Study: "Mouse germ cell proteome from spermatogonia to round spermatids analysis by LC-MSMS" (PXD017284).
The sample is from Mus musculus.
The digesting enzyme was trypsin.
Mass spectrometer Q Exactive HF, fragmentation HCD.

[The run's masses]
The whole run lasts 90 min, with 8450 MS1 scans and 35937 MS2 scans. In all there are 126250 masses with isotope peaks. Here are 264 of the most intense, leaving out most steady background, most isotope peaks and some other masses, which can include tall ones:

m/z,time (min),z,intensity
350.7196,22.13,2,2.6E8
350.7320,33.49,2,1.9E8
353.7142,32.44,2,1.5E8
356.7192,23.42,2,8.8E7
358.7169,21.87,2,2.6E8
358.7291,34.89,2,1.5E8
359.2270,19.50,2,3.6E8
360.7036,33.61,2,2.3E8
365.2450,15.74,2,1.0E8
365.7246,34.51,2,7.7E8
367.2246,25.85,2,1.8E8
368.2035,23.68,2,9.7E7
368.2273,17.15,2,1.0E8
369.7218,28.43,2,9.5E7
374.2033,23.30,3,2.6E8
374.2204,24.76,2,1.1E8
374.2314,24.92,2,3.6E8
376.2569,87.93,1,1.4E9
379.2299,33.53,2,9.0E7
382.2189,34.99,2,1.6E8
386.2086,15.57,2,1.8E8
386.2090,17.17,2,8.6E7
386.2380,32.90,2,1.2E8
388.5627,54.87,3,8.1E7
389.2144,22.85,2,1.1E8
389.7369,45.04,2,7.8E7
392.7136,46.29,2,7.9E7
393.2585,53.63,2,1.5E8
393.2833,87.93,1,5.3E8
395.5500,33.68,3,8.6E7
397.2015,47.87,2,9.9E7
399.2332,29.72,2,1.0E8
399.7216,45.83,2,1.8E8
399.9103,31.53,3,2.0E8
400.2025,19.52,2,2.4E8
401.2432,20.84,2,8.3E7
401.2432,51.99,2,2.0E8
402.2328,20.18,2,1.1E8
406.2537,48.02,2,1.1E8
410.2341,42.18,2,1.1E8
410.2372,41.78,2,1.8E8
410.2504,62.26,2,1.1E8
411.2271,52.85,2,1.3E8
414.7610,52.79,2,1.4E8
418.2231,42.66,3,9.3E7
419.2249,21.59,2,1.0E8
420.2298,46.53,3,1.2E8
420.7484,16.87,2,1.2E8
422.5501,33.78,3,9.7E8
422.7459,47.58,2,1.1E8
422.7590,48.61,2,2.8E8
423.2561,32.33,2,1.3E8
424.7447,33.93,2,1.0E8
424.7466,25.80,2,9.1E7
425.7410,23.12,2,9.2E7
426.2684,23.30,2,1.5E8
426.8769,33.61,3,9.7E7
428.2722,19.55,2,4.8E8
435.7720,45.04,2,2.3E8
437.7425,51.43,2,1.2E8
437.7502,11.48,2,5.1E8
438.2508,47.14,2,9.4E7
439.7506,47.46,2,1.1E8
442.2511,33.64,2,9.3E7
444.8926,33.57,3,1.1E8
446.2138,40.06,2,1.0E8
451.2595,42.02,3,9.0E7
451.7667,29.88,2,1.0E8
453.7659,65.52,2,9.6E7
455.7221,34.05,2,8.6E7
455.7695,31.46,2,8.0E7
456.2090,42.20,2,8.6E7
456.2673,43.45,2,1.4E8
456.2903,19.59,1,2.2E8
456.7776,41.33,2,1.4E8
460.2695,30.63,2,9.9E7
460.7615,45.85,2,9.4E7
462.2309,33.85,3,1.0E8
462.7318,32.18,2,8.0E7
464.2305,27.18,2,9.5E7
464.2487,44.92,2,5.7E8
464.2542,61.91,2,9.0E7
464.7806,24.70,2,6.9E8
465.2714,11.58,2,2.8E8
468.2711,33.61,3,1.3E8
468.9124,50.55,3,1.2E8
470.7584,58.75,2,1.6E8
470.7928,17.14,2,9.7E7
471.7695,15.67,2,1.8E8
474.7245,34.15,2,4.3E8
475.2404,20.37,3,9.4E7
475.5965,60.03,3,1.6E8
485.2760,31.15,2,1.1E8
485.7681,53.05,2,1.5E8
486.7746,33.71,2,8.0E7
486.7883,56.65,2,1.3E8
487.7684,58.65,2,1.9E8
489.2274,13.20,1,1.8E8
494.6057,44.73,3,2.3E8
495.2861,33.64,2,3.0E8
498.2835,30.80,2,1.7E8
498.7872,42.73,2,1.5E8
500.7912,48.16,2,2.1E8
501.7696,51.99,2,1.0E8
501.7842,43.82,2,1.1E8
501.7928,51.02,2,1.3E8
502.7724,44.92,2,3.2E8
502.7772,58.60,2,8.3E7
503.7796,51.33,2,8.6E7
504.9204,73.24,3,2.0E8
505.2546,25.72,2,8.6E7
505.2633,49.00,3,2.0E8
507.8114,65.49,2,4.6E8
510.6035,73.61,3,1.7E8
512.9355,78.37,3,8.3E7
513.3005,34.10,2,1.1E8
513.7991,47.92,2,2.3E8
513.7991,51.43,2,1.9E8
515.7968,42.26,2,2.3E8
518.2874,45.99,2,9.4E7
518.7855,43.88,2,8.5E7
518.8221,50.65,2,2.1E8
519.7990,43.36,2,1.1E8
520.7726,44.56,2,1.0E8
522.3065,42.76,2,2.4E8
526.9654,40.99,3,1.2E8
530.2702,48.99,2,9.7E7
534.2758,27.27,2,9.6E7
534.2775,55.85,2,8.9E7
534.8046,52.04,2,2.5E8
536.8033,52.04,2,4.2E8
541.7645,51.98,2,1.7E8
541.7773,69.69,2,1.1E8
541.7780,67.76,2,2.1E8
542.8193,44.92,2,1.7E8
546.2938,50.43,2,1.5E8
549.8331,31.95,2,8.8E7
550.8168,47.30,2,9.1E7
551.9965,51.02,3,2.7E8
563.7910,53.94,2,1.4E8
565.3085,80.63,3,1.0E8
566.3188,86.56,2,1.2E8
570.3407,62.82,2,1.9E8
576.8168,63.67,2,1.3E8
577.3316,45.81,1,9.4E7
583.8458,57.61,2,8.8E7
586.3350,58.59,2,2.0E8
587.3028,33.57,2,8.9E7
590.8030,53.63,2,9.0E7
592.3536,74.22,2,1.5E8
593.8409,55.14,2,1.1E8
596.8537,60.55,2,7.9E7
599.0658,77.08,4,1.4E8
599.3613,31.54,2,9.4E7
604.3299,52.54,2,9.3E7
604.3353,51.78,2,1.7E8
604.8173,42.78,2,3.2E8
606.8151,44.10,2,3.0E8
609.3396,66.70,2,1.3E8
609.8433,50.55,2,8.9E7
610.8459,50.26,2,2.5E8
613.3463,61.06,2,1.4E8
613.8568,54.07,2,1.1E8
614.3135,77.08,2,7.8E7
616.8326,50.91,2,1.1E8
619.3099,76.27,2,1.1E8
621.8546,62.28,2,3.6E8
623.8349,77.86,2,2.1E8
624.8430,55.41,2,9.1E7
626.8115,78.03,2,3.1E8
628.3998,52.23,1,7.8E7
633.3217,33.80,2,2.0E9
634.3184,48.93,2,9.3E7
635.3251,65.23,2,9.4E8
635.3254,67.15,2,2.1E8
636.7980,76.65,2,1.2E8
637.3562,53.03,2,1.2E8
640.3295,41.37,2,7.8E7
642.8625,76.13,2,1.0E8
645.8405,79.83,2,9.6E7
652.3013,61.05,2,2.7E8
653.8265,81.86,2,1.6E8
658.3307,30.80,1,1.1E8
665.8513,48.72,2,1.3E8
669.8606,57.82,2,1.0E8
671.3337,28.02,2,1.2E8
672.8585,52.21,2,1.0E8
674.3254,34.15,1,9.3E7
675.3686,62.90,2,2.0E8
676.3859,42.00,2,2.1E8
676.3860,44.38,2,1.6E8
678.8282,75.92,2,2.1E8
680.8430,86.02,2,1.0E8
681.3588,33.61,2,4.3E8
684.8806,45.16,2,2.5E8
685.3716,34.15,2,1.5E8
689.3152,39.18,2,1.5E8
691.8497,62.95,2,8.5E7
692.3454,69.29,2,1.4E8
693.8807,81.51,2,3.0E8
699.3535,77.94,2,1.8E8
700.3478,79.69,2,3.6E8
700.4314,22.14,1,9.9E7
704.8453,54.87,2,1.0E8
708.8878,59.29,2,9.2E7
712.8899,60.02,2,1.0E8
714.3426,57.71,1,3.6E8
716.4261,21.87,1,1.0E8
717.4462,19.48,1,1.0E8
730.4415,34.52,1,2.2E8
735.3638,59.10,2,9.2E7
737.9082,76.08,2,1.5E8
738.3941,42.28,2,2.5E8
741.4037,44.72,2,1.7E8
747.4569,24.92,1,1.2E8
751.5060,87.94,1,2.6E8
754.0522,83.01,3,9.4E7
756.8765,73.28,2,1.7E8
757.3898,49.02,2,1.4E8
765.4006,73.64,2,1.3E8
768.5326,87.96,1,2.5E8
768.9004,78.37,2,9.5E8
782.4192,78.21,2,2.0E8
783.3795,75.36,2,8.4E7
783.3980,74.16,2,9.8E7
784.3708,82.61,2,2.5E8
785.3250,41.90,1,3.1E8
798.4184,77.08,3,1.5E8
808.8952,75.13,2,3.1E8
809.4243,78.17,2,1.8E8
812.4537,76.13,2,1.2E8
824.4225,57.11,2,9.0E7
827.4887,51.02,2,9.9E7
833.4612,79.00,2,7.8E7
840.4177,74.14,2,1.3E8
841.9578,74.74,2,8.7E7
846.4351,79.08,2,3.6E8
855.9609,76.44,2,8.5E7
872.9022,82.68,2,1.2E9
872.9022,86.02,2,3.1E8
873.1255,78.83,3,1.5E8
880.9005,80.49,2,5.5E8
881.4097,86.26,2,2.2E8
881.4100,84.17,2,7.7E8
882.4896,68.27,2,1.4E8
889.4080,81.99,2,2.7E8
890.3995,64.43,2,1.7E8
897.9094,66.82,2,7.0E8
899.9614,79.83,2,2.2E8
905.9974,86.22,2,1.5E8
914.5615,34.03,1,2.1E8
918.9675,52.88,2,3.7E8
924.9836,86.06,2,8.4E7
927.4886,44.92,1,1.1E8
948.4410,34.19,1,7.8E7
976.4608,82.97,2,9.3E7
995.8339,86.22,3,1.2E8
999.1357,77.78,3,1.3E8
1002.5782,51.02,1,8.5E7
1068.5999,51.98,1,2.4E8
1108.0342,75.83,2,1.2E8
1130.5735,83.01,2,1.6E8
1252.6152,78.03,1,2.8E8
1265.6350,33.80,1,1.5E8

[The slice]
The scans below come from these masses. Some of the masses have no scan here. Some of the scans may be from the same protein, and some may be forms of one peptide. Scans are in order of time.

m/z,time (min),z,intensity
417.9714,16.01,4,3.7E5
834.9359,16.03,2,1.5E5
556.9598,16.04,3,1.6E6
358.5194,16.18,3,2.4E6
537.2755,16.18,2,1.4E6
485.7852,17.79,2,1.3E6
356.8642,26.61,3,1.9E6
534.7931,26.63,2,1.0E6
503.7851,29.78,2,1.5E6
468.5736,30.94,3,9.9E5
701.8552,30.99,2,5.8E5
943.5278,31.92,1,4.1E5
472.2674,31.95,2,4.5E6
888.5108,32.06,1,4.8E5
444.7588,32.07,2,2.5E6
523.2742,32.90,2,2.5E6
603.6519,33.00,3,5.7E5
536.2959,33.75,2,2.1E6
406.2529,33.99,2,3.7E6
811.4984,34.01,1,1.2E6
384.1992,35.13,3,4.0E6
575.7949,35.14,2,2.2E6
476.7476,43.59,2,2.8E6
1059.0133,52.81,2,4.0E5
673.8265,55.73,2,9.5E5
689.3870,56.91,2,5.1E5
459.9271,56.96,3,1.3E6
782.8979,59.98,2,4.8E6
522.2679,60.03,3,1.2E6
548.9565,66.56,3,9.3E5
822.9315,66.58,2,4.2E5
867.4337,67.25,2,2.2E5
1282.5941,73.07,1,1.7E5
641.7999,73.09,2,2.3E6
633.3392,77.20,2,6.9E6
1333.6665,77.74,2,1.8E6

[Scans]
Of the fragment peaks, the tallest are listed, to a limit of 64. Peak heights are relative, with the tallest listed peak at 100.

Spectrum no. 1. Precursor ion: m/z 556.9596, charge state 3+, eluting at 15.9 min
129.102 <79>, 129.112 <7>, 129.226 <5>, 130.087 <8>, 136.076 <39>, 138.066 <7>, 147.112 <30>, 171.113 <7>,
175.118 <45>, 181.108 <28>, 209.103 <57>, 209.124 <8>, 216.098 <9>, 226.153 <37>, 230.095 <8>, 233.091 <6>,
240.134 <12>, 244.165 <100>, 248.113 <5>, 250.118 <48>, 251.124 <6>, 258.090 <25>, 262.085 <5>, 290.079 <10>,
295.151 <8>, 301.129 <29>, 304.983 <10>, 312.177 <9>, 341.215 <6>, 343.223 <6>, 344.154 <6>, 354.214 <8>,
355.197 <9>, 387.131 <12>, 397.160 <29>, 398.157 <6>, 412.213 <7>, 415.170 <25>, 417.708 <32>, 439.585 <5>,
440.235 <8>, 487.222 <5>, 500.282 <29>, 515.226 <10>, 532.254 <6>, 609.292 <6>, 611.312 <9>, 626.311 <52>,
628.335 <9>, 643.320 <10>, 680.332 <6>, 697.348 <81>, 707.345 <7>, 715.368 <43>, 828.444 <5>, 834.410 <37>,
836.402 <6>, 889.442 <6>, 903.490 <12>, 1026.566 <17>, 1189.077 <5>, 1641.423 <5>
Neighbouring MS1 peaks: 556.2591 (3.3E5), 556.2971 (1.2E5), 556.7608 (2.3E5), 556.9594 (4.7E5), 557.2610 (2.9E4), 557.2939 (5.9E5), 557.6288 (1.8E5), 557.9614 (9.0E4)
First choice: KPC[Carbamidomethyl]EKPTLSQGAQPK
ID confidence: 99%
Fragment assignments:
129.102  y1-H2O
130.087  y1-NH3
147.112  y1
209.124  b2-NH3
226.153  b2
244.165  y2
344.154  internal SQGA
354.214  y3-H2O
355.197  y3-NH3
387.131  internal PC[Carbamidomethyl]E
412.213  b7-H2O++
500.282  y5
515.226  b4
611.312  y6-NH3
628.335  y6
643.320  b5
715.368  y7
828.444  y8
1026.566  y10
Probable second peptide in the scan: NYHAWQHR [z=2] - y1 175.118, y2 312.177, b3 415.170, y3 440.235, y4 626.311, y5 697.348, y6 834.410

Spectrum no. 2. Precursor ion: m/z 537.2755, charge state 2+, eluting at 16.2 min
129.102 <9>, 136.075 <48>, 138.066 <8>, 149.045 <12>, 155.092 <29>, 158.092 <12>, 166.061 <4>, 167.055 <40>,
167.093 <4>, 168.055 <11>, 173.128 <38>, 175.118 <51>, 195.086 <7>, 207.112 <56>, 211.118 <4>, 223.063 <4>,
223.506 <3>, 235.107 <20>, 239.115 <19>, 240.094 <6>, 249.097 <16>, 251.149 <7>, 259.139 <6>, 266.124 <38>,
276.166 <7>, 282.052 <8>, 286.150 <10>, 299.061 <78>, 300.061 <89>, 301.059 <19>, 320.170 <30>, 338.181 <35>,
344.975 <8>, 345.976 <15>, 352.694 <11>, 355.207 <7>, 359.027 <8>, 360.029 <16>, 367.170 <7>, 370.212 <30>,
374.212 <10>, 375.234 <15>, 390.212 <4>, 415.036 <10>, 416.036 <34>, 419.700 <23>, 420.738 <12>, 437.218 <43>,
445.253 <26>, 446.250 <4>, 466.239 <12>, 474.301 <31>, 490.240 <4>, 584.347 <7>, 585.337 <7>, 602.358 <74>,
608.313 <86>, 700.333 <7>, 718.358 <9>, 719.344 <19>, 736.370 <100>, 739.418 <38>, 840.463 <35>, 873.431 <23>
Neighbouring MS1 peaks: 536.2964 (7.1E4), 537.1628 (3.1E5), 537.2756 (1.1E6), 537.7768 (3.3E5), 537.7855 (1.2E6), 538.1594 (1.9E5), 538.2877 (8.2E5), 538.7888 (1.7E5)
First choice: SLHQYAAQR
ID confidence: 99%
Fragment assignments:
136.075  imm. Y
158.092  y1-NH3
173.128  a2
175.118  y1
286.150  y2-NH3
320.170  b3-H2O
338.181  b3
374.212  y3
437.218  y7++
445.253  y4
466.239  b4
608.313  y5
700.333  b6
719.344  y6-NH3
736.370  y6
873.431  y7
Probable second peptide in the scan: AYTHQVVTR [z=2] - b2 235.107, y2 276.166, y3 375.234, y4 474.301, y5 602.358, y6 739.418, y7 840.463

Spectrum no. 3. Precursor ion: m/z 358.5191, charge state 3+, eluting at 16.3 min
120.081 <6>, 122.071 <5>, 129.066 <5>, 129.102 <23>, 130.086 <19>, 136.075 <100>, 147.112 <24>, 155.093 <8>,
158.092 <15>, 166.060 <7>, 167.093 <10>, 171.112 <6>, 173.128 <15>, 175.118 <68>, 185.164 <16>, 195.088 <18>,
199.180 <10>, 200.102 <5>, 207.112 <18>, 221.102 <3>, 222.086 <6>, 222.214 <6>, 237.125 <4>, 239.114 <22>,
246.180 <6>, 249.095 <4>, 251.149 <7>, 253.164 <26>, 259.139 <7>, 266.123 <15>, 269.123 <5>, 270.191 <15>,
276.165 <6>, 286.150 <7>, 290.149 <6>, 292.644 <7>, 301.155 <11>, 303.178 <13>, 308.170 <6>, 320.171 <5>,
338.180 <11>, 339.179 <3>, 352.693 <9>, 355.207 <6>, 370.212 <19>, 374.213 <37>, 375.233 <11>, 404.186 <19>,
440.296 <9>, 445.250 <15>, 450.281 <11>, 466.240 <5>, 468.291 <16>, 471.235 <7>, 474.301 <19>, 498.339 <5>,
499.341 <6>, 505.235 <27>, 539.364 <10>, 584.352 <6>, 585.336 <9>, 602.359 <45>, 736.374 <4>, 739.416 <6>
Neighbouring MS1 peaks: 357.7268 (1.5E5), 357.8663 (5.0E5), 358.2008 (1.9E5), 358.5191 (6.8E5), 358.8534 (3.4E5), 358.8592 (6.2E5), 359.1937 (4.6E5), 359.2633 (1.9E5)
Same neutral mass as scan 2, at another charge and at about the same time. Shared peaks include scan 2's b3, b4, y1, y3, y4 and y6.
First choice: SLHQYAAQR
ID confidence: 99%
Fragment assignments:
136.075  imm. Y
158.092  y1-NH3
173.128  a2
175.118  y1
286.150  y2-NH3
303.178  y2
320.171  b3-H2O
338.180  b3
374.213  y3
445.250  y4
466.240  b4
736.374  y6
Probable second peptide in the scan: AYTHQVVTR [z=3] - y2 276.165, y3 375.233, y4 474.301, y5 602.359, y6 739.416

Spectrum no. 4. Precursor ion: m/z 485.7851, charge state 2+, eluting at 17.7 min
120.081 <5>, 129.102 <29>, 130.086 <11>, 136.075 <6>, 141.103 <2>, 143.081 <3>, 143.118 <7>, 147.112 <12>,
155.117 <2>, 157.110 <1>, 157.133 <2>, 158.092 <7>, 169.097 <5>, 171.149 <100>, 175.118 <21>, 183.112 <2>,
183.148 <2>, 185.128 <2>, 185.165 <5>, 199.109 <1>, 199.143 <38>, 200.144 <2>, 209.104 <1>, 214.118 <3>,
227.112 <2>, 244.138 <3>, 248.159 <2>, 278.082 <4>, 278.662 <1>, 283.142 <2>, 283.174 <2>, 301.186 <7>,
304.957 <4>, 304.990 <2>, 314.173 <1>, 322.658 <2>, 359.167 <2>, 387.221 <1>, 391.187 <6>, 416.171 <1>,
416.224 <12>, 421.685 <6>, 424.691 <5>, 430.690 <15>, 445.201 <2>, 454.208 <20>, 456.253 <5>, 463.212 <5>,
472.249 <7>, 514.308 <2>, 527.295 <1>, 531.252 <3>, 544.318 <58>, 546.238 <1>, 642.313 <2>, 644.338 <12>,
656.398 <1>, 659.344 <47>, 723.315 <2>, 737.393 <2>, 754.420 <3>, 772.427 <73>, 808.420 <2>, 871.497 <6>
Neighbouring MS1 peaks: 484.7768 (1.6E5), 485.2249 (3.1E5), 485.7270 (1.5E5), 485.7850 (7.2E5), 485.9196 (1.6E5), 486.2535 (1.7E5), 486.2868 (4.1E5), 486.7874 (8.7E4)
First choice: VVLN[Deamidated]SRPGK
ID confidence: 99%
Fragment assignments:
129.102  y1-H2O
130.086  y1-NH3
147.112  y1
171.149  a2
199.143  b2
200.144  b2 iso1
244.138  internal SR
283.174  y3-H2O
301.186  y3
359.167  internal N[Deamidated]SR
472.249  internal LN[Deamidated]SR
527.295  y5-NH3
544.318  y5
642.313  y6-NH3
659.344  y6
754.420  y7-H2O
772.427  y7
871.497  y8

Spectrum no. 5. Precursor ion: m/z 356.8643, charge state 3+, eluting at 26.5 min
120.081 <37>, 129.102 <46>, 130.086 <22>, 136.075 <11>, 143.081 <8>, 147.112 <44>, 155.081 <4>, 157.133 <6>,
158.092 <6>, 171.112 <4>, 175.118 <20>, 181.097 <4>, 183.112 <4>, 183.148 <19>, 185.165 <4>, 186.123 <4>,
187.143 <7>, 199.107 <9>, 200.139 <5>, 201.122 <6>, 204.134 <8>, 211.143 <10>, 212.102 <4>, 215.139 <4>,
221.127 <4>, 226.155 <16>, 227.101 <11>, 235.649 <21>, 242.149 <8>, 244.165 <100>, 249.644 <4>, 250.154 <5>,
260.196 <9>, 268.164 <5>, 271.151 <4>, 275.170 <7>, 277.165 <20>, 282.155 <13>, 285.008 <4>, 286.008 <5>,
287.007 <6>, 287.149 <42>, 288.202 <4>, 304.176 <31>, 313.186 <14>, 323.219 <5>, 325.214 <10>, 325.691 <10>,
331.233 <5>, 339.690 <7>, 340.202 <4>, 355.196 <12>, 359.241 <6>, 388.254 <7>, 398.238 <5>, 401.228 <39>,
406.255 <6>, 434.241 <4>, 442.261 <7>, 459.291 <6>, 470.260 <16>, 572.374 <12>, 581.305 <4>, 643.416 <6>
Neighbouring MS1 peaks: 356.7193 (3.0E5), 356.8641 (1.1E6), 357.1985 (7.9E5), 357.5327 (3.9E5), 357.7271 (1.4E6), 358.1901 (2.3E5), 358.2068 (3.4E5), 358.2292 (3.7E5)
First choice: FRPPTPEPK
ID confidence: 99%
Fragment assignments:
120.081  imm. F
129.102  y1-H2O
130.086  y1-NH3
147.112  y1
171.112  internal PT-CO
181.097  internal PT-H2O
199.107  internal PT
226.155  y2-H2O
227.101  internal PE
244.165  y2
249.644  b4++
287.149  b2-NH3
304.176  b2
339.690  b6-H2O++
355.196  y3-H2O
401.228  b3
470.260  y4

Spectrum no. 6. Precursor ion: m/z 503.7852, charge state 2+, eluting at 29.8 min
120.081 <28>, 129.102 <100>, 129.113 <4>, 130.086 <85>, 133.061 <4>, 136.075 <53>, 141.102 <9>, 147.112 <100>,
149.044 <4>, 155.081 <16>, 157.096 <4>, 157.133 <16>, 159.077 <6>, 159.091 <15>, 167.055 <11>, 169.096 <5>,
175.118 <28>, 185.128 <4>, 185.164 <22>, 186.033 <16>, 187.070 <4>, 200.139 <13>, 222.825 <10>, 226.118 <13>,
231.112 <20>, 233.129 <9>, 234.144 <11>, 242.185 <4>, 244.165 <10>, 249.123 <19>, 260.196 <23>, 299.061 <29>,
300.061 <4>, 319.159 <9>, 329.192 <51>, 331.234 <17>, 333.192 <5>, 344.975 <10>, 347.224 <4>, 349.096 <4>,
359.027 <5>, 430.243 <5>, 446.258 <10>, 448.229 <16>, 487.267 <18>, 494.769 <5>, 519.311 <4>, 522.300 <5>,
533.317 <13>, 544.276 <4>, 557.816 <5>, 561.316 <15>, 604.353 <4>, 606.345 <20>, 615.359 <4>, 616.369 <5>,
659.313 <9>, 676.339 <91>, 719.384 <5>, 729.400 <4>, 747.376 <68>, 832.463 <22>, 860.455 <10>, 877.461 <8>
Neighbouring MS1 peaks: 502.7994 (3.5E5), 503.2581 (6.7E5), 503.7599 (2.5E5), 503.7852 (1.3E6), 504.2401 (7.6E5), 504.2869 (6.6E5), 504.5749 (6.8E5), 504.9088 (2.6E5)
First choice: RGAYLN[Deamidated]ALK
ID confidence: 99%
Fragment assignments:
129.102  y1-H2O
129.113  a1
130.086  y1-NH3
136.075  imm. Y
147.112  y1
157.133  internal AL-CO
159.077  internal N[Deamidated]A-CO
185.128  internal AL
187.070  internal N[Deamidated]A
242.185  y2-H2O
260.196  y2
331.234  y3
446.258  y4
448.229  b4
533.317  a5
561.316  b5
659.313  b6-NH3
676.339  b6
719.384  a7
747.376  b7
832.463  a8
860.455  b8

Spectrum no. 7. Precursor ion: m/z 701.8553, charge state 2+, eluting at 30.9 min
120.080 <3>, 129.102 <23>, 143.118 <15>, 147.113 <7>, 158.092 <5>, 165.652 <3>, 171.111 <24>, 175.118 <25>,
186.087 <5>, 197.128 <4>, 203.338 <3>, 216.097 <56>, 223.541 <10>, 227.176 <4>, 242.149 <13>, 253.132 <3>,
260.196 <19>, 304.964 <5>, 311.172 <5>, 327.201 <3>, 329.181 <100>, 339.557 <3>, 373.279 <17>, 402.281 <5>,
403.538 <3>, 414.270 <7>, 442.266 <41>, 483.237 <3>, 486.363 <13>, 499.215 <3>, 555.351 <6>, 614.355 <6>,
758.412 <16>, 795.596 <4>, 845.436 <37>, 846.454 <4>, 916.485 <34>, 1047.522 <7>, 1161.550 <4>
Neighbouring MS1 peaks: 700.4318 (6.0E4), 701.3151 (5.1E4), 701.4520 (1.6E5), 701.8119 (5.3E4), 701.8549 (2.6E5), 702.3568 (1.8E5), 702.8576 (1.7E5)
First choice: GLANMASGSPDKVR
ID confidence: 99%
Fragment assignments:
143.118  a2
158.092  y1-NH3
171.111  b2
175.118  y1
216.097  internal ASG
242.149  b3
402.281  y3
614.355  y5
758.412  y7
845.436  y8
916.485  y9
1047.522  y10
1161.550  y11

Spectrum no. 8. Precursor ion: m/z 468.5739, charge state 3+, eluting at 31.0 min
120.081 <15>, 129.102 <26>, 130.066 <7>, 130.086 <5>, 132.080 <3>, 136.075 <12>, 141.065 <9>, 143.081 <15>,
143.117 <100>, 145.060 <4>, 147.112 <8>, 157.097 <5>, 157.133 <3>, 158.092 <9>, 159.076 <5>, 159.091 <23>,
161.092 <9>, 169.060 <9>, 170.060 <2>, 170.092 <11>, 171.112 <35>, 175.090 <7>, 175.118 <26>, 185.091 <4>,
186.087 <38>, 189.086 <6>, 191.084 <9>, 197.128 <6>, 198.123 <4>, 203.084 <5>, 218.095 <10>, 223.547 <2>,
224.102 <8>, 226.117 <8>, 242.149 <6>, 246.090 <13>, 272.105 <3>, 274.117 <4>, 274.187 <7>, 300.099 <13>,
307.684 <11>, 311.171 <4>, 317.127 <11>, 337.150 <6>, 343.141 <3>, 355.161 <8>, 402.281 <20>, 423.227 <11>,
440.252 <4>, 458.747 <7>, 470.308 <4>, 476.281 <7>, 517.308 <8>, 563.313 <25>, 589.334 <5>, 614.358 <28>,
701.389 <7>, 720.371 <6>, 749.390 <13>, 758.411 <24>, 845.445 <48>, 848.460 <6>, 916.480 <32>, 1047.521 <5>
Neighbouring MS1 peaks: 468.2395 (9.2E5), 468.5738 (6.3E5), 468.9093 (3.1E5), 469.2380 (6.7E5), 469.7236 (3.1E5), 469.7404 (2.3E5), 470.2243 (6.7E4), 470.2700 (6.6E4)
First choice: GLANMASGSPDKVR picked at isotope +1
ID confidence: 99%
Fragment assignments:
141.065  internal AS-H2O
143.117  a2
145.060  internal SG
157.097  internal SP-CO
158.092  y1-NH3
159.076  internal AS
171.112  b2
175.090  internal MA-CO
175.118  y1
185.091  internal SP
186.087  internal AN
203.084  internal MA
218.095  internal NM-CO
242.149  b3
246.090  internal NM
274.187  y2
307.684  y5++
317.127  internal ANM
402.281  y3
423.227  y8++
440.252  internal PDKV
458.747  y9++
517.308  y4
614.358  y5
701.389  y6
758.411  y7
845.445  y8
916.480  y9
1047.521  y10

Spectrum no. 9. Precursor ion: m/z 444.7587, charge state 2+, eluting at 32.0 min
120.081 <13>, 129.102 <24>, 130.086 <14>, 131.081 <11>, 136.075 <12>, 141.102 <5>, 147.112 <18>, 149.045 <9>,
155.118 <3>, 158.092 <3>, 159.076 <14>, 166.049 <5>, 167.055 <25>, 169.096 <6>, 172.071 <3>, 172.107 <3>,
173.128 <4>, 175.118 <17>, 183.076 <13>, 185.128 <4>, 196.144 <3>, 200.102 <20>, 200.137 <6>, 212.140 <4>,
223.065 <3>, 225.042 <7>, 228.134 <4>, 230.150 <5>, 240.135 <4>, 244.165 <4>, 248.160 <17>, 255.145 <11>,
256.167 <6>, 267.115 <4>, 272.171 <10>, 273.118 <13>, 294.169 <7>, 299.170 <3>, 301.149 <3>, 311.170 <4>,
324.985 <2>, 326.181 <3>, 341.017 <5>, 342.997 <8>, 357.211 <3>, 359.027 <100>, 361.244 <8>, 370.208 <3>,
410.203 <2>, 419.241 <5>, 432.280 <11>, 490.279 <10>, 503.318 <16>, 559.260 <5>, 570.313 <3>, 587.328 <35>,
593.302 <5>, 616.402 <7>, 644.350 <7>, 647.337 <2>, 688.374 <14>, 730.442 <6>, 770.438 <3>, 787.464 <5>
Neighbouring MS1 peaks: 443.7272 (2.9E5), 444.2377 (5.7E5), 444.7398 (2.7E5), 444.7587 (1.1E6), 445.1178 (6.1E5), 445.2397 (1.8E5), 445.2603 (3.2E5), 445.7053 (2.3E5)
First choice: TGNLAALTK
ID confidence: 99%
Fragment assignments:
129.102  y1-H2O
130.086  y1-NH3
131.081  a2
147.112  y1
159.076  b2
230.150  y2-H2O
248.160  y2
256.167  internal LAA
273.118  b3
299.170  internal NLA
357.211  y7-NH3++
361.244  y3
370.208  internal NLAA
432.280  y4
503.318  y5
616.402  y6
730.442  y7
770.438  y8-NH3
787.464  y8
Probable second peptide in the scan: AQTPAFPR [z=2] - y1 175.118, b2 200.102, y2 272.171, b3 301.149, y3 419.241, y4 490.279, y5 587.328, y6 688.374

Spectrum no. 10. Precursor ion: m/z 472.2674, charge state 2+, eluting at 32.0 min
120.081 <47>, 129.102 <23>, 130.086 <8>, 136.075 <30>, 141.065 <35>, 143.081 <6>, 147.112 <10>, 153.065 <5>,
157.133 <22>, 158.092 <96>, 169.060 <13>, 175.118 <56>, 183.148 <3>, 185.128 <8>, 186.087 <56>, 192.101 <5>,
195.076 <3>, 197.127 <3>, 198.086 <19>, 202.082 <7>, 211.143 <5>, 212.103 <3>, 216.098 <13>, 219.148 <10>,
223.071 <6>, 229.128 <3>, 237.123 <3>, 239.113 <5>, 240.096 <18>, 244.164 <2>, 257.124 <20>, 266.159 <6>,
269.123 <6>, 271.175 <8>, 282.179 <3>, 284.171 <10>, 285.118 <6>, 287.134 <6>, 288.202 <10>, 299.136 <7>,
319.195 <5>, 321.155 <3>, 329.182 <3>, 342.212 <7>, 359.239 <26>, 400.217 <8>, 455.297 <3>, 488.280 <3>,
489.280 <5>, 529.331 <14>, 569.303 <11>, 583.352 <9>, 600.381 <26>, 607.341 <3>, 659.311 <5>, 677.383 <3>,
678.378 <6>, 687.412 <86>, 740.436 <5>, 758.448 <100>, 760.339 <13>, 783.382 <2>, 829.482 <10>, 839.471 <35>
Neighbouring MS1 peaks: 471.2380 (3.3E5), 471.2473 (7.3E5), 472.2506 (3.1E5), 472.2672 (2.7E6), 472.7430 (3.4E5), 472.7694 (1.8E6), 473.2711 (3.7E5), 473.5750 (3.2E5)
First choice: NAASQLAIR
ID confidence: 99%
Fragment assignments:
143.081  internal AA
157.133  internal LA-CO
158.092  a2
169.060  b2-NH3
175.118  y1
185.128  internal LA
186.087  b2
198.086  internal SQ-H2O
216.098  internal SQ
229.128  a3
239.113  b3-H2O
240.096  b3-NH3
257.124  b3
269.123  internal ASQ-H2O
271.175  y2-NH3
287.134  internal ASQ
288.202  y2
329.182  internal SQL
342.212  y3-NH3
359.239  y3
400.217  internal ASQL
455.297  y4-NH3
583.352  y5-NH3
600.381  y5
687.412  y6
740.436  y7-H2O
758.448  y7
829.482  y8

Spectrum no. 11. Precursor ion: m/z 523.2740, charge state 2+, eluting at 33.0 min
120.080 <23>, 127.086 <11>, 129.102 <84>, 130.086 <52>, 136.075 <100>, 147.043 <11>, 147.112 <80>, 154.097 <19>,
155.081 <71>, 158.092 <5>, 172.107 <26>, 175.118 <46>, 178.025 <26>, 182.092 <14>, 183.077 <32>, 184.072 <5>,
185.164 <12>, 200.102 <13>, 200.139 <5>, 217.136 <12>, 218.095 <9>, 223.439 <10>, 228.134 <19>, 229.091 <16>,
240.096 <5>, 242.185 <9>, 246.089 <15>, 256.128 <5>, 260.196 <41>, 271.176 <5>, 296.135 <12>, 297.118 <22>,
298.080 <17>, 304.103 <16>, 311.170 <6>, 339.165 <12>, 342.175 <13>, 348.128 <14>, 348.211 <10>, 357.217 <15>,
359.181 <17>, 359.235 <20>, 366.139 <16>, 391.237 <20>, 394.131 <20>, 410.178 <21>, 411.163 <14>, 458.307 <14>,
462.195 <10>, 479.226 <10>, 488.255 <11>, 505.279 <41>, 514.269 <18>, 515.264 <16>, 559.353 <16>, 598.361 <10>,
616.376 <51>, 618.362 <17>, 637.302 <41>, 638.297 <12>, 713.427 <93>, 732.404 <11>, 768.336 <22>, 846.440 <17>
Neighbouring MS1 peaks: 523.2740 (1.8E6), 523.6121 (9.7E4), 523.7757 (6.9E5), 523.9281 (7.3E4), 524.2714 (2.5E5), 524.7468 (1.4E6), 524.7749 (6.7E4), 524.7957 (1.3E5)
First choice: QANNINMLK
ID confidence: 99%
Fragment assignments:
129.102  y1-H2O
130.086  y1-NH3
147.112  y1
172.107  a2
182.092  b2-H2O
183.077  b2-NH3
200.102  b2
242.185  y2-H2O
260.196  y2
296.135  b3-H2O
297.118  b3-NH3
342.175  internal NNI
391.237  y3
410.178  b4-H2O
411.163  b4-NH3
488.255  y4-NH3
505.279  y4
514.269  p-H2O++
618.362  y5
637.302  b6-H2O
732.404  y6
768.336  b7-H2O
846.440  y7

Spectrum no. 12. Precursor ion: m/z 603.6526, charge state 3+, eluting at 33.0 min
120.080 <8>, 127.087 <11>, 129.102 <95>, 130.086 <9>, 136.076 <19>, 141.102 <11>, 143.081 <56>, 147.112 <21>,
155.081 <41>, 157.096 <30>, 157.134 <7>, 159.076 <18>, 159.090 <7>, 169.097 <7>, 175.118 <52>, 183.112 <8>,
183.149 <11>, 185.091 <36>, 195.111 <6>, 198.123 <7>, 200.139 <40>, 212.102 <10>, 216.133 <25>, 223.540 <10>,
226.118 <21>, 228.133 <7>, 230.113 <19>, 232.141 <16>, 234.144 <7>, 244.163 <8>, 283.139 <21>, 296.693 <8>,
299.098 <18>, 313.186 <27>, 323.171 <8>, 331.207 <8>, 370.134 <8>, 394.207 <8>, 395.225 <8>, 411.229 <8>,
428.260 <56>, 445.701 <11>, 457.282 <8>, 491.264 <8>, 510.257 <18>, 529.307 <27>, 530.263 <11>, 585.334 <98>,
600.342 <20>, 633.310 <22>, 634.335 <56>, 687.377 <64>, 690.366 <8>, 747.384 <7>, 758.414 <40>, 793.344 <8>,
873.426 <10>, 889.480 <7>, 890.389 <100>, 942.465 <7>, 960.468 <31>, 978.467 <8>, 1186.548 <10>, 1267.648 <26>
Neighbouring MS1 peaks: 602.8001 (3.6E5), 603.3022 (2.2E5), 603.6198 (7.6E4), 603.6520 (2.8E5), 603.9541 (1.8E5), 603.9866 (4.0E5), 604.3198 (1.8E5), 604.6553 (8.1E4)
First choice: AASPSKPPISN[Deamidated]ASATPVGR
ID confidence: 99%
Fragment assignments:
143.081  b2
175.118  y1
212.102  b3-H2O
230.113  b3
232.141  y2
313.186  internal PSK
331.207  y3
395.225  internal PPIS
411.229  y4-NH3
428.260  y4
510.257  internal PPISN[Deamidated]
529.307  y5
600.342  y6
634.335  y13++
687.377  y7
758.414  y8
873.426  y9
942.465  y10-H2O
960.468  y10
1267.648  y13

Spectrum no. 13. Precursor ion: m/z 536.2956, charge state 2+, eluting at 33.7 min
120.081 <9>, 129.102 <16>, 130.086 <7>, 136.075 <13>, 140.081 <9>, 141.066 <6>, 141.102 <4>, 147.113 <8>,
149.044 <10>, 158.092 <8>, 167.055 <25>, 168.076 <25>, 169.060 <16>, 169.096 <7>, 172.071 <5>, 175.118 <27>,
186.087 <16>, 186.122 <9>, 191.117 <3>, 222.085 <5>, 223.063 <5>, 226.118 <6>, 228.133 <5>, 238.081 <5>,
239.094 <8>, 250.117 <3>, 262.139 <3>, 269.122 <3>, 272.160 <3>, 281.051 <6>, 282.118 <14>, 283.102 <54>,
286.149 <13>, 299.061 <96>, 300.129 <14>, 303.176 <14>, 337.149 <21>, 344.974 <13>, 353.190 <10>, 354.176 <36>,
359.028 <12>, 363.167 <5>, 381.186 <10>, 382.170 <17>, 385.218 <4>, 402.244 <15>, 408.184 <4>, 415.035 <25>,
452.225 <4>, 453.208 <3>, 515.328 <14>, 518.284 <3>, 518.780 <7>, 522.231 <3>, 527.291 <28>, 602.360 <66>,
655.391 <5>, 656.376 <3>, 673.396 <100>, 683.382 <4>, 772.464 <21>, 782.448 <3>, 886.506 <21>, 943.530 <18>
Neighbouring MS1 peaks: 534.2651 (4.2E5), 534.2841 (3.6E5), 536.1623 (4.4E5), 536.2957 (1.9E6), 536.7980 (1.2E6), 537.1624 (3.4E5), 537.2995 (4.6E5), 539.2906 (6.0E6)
First choice: QGNVASLVQR
ID confidence: 99%
Fragment assignments:
158.092  a2
168.076  b2-H2O
169.060  b2-NH3
172.071  internal GN
175.118  y1
186.087  b2
228.133  internal VQ
272.160  internal ASL
282.118  b3-H2O
283.102  b3-NH3
286.149  y2-NH3
300.129  b3
303.176  y2
381.186  b4-H2O
382.170  b4-NH3
385.218  y3-NH3
402.244  y3
452.225  b5-H2O
453.208  b5-NH3
515.328  y4
527.291  p-H2O++
602.360  y5
655.391  y6-H2O
656.376  y6-NH3
673.396  y6
772.464  y7
886.506  y8
943.530  y9

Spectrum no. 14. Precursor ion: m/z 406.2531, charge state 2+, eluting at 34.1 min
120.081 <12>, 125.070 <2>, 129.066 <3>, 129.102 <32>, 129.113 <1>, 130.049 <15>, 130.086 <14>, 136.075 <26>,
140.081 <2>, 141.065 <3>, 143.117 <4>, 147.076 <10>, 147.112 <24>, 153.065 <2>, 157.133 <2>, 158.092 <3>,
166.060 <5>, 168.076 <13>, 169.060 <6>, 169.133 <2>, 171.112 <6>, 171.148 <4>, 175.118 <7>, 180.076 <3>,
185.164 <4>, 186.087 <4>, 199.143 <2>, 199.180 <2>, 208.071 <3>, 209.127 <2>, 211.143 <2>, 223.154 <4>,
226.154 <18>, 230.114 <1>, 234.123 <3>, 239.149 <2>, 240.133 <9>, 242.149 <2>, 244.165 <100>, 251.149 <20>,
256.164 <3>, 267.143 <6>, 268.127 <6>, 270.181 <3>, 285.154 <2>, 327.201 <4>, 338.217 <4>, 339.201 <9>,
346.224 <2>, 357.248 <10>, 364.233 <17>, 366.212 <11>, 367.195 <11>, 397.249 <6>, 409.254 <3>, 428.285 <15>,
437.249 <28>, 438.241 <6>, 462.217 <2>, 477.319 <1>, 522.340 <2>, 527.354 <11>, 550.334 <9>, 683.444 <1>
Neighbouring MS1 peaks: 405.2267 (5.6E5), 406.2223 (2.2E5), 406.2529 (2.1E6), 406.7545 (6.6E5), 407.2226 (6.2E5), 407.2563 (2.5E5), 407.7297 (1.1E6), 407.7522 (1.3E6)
First choice: QGVVALPK
ID confidence: 99%
Fragment assignments:
129.102  y1-H2O
130.086  y1-NH3
143.117  internal VA-CO
147.112  y1
158.092  a2
168.076  b2-H2O
169.060  b2-NH3
171.112  internal VA
171.148  internal VV-CO
186.087  b2
199.143  internal VV
211.143  internal LP
226.154  y2-H2O
244.165  y2
256.164  internal GVV
267.143  b3-H2O
268.127  b3-NH3
270.181  internal VVA
285.154  b3
327.201  internal GVVA
357.248  y3
366.212  b4-H2O
367.195  b4-NH3
397.249  p-H2O++
428.285  y4
437.249  b5-H2O
527.354  y5
550.334  b6-H2O
683.444  y7

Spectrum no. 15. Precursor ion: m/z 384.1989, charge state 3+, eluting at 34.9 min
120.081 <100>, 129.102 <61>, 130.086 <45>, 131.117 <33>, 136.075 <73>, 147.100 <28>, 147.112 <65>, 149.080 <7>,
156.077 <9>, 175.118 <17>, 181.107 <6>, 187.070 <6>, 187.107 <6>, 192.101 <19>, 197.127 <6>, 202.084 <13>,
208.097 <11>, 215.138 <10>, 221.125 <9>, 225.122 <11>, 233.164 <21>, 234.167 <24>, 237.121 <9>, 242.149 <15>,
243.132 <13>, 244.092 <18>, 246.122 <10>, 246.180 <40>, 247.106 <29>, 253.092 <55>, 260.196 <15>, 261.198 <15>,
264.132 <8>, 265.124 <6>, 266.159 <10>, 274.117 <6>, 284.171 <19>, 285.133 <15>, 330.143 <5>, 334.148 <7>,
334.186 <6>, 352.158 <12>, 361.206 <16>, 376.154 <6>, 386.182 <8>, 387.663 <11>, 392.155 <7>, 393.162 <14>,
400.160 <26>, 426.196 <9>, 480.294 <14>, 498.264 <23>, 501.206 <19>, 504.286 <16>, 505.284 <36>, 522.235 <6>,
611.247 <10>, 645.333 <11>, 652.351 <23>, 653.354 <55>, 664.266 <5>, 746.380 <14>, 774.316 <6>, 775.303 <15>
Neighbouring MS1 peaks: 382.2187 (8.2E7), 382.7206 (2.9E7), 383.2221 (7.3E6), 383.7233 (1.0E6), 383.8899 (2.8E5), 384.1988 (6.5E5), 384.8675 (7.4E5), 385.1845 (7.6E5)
First choice: LQYTFHDVK
ID confidence: 99%
Fragment assignments:
120.081  imm. F
129.102  y1-H2O
130.086  y1-NH3
136.075  imm. Y
147.112  y1
181.107  y3++
225.122  b2-NH3
242.149  b2
246.180  y2
352.158  internal HDV
361.206  y3
386.182  internal TFH
400.160  internal FHD
498.264  y4
501.206  internal TFHD
645.333  y5
746.380  y6

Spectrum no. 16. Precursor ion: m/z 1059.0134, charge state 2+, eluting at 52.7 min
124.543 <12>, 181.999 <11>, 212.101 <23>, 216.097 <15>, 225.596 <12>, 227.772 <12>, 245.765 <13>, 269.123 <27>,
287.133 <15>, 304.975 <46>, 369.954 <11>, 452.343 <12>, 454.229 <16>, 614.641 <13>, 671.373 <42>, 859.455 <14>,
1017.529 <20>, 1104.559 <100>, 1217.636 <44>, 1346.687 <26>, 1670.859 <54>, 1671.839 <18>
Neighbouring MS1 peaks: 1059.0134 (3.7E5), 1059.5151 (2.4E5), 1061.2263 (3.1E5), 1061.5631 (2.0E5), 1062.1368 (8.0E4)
First choice: GTQC[Carbamidomethyl]PNLEISSATSPASLQR
ID confidence: 90%
Fragment assignments:
212.101  internal PN
269.123  b3-H2O
287.133  b3
454.229  internal PNLE
671.373  y6
859.455  y8
1017.529  y10
1104.559  y11
1217.636  y12
1346.687  y13
1670.859  y16

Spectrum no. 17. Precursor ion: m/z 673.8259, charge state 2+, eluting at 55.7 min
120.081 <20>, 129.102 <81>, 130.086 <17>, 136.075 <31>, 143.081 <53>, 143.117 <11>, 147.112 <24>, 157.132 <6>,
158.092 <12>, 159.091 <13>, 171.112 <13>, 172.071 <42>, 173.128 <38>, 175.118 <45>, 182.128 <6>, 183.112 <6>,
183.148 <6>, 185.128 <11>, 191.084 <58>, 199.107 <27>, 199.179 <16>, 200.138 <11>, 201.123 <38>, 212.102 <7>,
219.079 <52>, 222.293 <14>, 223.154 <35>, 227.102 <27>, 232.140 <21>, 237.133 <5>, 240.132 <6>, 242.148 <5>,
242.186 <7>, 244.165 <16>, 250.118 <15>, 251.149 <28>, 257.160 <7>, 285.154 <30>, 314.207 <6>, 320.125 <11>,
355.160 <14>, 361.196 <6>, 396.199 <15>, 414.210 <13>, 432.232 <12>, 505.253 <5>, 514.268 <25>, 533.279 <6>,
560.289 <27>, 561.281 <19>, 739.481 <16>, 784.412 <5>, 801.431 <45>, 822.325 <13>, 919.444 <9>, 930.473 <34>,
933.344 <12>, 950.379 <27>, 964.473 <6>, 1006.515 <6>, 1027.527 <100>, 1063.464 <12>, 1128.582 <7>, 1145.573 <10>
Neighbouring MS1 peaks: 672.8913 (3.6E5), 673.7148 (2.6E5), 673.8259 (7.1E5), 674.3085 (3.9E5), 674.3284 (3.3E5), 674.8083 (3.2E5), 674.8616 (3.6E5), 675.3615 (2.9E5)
First choice: SMTPEQLQAWR
ID confidence: 99%
Fragment assignments:
158.092  y1-NH3
159.091  imm. W
175.118  y1
191.084  a2
219.079  b2
320.125  b3
355.160  internal PEQ
361.196  y2
432.232  y3
514.268  y8++
560.289  y4
784.412  y6-NH3
801.431  y6
930.473  y7
1027.527  y8
1128.582  y9

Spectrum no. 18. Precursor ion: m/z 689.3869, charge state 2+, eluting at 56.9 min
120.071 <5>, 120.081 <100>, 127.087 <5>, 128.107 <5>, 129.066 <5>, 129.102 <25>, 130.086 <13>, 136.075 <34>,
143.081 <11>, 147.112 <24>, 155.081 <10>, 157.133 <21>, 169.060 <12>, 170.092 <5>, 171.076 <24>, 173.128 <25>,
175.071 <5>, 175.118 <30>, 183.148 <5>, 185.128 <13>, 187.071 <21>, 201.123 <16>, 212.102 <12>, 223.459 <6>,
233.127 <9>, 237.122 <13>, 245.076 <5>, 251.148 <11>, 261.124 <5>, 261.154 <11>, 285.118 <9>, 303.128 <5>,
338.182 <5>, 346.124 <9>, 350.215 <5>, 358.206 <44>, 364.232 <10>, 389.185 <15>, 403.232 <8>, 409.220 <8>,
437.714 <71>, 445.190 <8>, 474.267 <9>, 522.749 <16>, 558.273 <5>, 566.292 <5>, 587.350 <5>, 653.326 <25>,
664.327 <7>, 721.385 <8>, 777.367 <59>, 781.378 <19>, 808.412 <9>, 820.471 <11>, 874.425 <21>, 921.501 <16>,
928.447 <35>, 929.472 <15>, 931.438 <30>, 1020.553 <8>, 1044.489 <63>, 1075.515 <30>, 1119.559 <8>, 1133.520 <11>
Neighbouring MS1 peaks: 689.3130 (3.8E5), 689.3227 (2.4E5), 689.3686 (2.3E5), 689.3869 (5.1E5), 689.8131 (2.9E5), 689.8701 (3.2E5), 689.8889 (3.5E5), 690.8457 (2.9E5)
First choice: VTDEILHLVPNK
ID confidence: 99%
Fragment assignments:
129.102  y1-H2O
130.086  y1-NH3
147.112  y1
173.128  a2
201.123  b2
261.154  y2
358.206  y3
445.190  b4
558.273  b5
808.412  b7
921.501  b8

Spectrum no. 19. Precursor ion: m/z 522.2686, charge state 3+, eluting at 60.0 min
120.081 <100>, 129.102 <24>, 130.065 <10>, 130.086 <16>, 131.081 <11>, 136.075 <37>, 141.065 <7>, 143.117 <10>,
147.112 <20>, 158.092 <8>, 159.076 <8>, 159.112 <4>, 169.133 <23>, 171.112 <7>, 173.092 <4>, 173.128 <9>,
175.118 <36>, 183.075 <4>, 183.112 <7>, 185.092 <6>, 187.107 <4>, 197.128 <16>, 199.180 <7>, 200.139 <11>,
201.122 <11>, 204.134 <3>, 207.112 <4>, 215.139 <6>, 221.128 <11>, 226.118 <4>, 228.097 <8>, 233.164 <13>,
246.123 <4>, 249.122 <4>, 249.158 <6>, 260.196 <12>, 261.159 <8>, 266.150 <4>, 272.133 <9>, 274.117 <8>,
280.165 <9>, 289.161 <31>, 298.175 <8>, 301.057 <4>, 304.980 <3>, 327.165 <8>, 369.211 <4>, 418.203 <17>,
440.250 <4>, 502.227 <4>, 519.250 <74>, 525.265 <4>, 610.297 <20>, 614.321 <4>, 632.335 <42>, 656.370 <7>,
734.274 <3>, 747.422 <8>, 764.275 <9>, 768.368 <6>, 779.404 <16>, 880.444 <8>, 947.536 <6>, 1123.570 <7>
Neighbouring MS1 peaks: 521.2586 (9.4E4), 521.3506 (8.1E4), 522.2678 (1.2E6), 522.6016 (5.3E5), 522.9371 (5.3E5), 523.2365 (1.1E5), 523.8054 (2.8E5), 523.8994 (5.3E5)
First choice: ASSPVTAATFITENR
ID confidence: 99%
Fragment assignments:
120.081  imm. F
131.081  a2
141.065  b2-H2O
158.092  y1-NH3
159.076  b2
169.133  internal PV-CO
173.092  internal TA
173.128  internal VT-CO
175.118  y1
183.112  internal VT-H2O
185.092  internal SP
197.128  internal PV
201.122  internal VT
215.139  internal IT
221.128  internal TF-CO
228.097  b3-H2O
233.164  internal FI-CO
249.122  internal TF
261.159  internal FI
272.133  y2-NH3
280.165  internal PVT-H2O
289.161  y2
298.175  internal PVT
369.211  internal PVTA
418.203  y3
440.250  internal PVTAA
502.227  y4-NH3
519.250  y4
525.265  b6-H2O
632.335  y5
779.404  y6
880.444  y7
1123.570  y10

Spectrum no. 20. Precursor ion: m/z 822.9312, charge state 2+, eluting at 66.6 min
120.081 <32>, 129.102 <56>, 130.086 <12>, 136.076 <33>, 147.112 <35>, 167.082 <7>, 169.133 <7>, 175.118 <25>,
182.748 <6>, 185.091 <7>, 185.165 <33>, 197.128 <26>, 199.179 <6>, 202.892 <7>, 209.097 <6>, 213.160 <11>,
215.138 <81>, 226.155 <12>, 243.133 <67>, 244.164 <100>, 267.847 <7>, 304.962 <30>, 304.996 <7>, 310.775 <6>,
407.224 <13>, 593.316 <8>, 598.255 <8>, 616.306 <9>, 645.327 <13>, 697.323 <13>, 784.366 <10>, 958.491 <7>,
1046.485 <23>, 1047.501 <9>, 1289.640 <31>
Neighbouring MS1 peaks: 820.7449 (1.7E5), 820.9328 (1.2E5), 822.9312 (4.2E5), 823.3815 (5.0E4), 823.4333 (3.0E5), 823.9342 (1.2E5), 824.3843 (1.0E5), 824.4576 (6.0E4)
First choice: ELLPSFHEVSVYPK
ID confidence: 90%
Fragment assignments:
120.081  imm. F
129.102  y1-H2O
130.086  y1-NH3
136.076  imm. Y
147.112  y1
167.082  internal PS-H2O
185.091  internal PS
215.138  a2
226.155  y2-H2O
243.133  b2
244.164  y2
407.224  y3
598.255  internal PSFHE
645.327  y11++
697.323  internal PSFHEV
958.491  y8
1289.640  y11

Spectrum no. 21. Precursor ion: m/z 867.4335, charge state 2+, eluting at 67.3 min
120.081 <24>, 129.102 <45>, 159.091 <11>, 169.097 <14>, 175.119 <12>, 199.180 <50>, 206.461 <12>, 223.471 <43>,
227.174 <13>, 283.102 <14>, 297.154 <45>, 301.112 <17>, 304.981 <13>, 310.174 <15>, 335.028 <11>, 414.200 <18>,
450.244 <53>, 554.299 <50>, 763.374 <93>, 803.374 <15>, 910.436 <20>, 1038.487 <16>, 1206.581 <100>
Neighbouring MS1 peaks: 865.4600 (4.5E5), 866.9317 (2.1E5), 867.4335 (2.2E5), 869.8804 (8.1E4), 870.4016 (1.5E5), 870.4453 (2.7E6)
First choice: LLGN[Deamidated]GAPAQFPTDFQR picked at isotope +1
ID confidence: 90%
Fragment assignments:
120.081  imm. F
169.097  internal AP
175.119  y1
199.180  a2
227.174  b2
297.154  internal PAQ
301.112  internal GN[Deamidated]GA
450.244  y3
763.374  y6
910.436  y7
1038.487  y8
1206.581  y10

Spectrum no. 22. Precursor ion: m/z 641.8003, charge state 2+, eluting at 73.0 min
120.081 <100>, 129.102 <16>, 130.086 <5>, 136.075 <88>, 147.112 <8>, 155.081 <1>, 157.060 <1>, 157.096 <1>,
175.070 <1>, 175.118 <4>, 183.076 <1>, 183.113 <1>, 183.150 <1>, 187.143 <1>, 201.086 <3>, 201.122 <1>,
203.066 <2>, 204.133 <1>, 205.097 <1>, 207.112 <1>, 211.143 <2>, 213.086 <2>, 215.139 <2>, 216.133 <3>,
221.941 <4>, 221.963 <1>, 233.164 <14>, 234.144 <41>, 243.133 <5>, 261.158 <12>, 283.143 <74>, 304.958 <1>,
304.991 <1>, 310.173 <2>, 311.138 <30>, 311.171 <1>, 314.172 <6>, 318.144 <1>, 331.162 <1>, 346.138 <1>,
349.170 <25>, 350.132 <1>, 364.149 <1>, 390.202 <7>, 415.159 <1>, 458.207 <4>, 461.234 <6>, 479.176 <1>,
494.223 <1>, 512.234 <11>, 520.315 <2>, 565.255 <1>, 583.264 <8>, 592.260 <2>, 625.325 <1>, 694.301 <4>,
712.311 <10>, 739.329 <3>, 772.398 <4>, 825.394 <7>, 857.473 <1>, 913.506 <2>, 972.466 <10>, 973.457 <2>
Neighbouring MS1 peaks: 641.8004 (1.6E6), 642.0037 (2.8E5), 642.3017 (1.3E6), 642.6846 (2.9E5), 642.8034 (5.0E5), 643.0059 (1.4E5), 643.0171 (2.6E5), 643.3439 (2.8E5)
First choice: FYFLEAYN[Deamidated]SK
ID confidence: 99%
Fragment assignments:
120.081  imm. F
129.102  y1-H2O
130.086  y1-NH3
136.075  imm. Y
147.112  y1
175.070  internal N[Deamidated]S-CO
183.076  internal EA-H2O
201.086  internal EA
203.066  internal N[Deamidated]S
215.139  internal LE-CO
216.133  y2-H2O
233.164  internal FL-CO
234.144  y2
243.133  internal LE
261.158  internal FL
283.143  a2
311.138  b2
314.172  internal LEA
331.162  y3-H2O
346.138  internal EAY-H2O
349.170  y3
350.132  internal AYN[Deamidated]
364.149  internal EAY
390.202  internal FLE
458.207  b3
461.234  internal FLEA
479.176  internal EAYN[Deamidated]
494.223  y4-H2O
512.234  y4
565.255  y5-H2O
583.264  y5
694.301  y6-H2O
712.311  y6
825.394  y7
972.466  y8

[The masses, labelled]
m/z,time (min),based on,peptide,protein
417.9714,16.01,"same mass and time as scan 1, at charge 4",KPC[Carbamidomethyl]EKPTLSQGAQPK,Anln
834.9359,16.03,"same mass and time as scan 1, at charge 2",KPC[Carbamidomethyl]EKPTLSQGAQPK,Anln
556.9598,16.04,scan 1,KPC[Carbamidomethyl]EKPTLSQGAQPK,Anln
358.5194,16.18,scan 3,SLHQYAAQR,Dym
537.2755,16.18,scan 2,SLHQYAAQR,Dym
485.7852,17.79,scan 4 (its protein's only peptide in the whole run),VVLN[Deamidated]SRPGK,Ptgr2 (rests on one peptide)
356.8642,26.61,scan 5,FRPPTPEPK,Mrpl45
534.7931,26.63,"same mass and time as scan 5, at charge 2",FRPPTPEPK,Mrpl45
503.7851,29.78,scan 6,RGAYLN[Deamidated]ALK,Usp9x
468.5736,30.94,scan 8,GLANMASGSPDKVR picked at isotope +1,Mroh1
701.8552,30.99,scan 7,GLANMASGSPDKVR,Mroh1
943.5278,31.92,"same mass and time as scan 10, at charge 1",NAASQLAIR,Mrpl45
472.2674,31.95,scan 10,NAASQLAIR,Mrpl45
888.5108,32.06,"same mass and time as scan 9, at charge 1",TGNLAALTK,Dym
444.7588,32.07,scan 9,TGNLAALTK,Dym
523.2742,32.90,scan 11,QANNINMLK,Papolg
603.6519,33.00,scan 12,AASPSKPPISN[Deamidated]ASATPVGR,Anln
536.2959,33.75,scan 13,QGNVASLVQR,Cd2ap
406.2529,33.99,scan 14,QGVVALPK,Dym
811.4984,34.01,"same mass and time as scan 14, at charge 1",QGVVALPK,Dym
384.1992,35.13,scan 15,LQYTFHDVK,Dnmt1
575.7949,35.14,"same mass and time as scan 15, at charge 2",LQYTFHDVK,Dnmt1
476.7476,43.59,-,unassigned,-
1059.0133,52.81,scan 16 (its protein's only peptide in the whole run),GTQC[Carbamidomethyl]PNLEISSATSPASLQR,Zglp1 (rests on one peptide)
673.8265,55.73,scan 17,SMTPEQLQAWR,Sf3b1
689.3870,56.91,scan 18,VTDEILHLVPNK,Papolg
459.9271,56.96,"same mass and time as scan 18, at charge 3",VTDEILHLVPNK,Papolg
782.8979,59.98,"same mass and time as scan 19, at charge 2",ASSPVTAATFITENR,Anln
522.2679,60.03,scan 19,ASSPVTAATFITENR,Anln
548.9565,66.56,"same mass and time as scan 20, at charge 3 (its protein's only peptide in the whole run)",ELLPSFHEVSVYPK,St7 (rests on one peptide)
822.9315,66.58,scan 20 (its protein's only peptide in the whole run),ELLPSFHEVSVYPK,St7 (rests on one peptide)
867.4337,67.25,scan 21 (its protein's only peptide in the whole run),LLGN[Deamidated]GAPAQFPTDFQR picked at isotope +1,Macf1 (rests on one peptide)
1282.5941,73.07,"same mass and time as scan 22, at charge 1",FYFLEAYN[Deamidated]SK,Dnmt1
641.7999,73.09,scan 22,FYFLEAYN[Deamidated]SK,Dnmt1
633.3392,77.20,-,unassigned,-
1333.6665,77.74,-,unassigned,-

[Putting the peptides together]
- Scans 1, 12 and 19: 3 peptides of Anillin (Anln, Q8K298). These scans cover residues 178-196, 291-305 and 326-340 of its 1121 residues.
- Scans 2, 3, 9 and 14: 3 peptides of Dymeclin (Dym, Q8CHY3). These scans cover residues 71-79, 476-484 and 609-616 of its 669 residues.
- Scans 5 and 10: 2 peptides of Large ribosomal subunit protein mL45 (Mrpl45, Q9D0Q7). These scans cover residues 41-49 and 115-123 of its 306 residues.
- Scans 11 and 18: 2 peptides of Poly(A) polymerase gamma (Papolg, Q6PCL9). These scans cover residues 205-216 and 469-477 of its 739 residues.
- Scans 15 and 22: 2 peptides of DNA (cytosine-5)-methyltransferase 1 (Dnmt1, P13864). These scans cover residues 1086-1095 and 1458-1466 of its 1620 residues.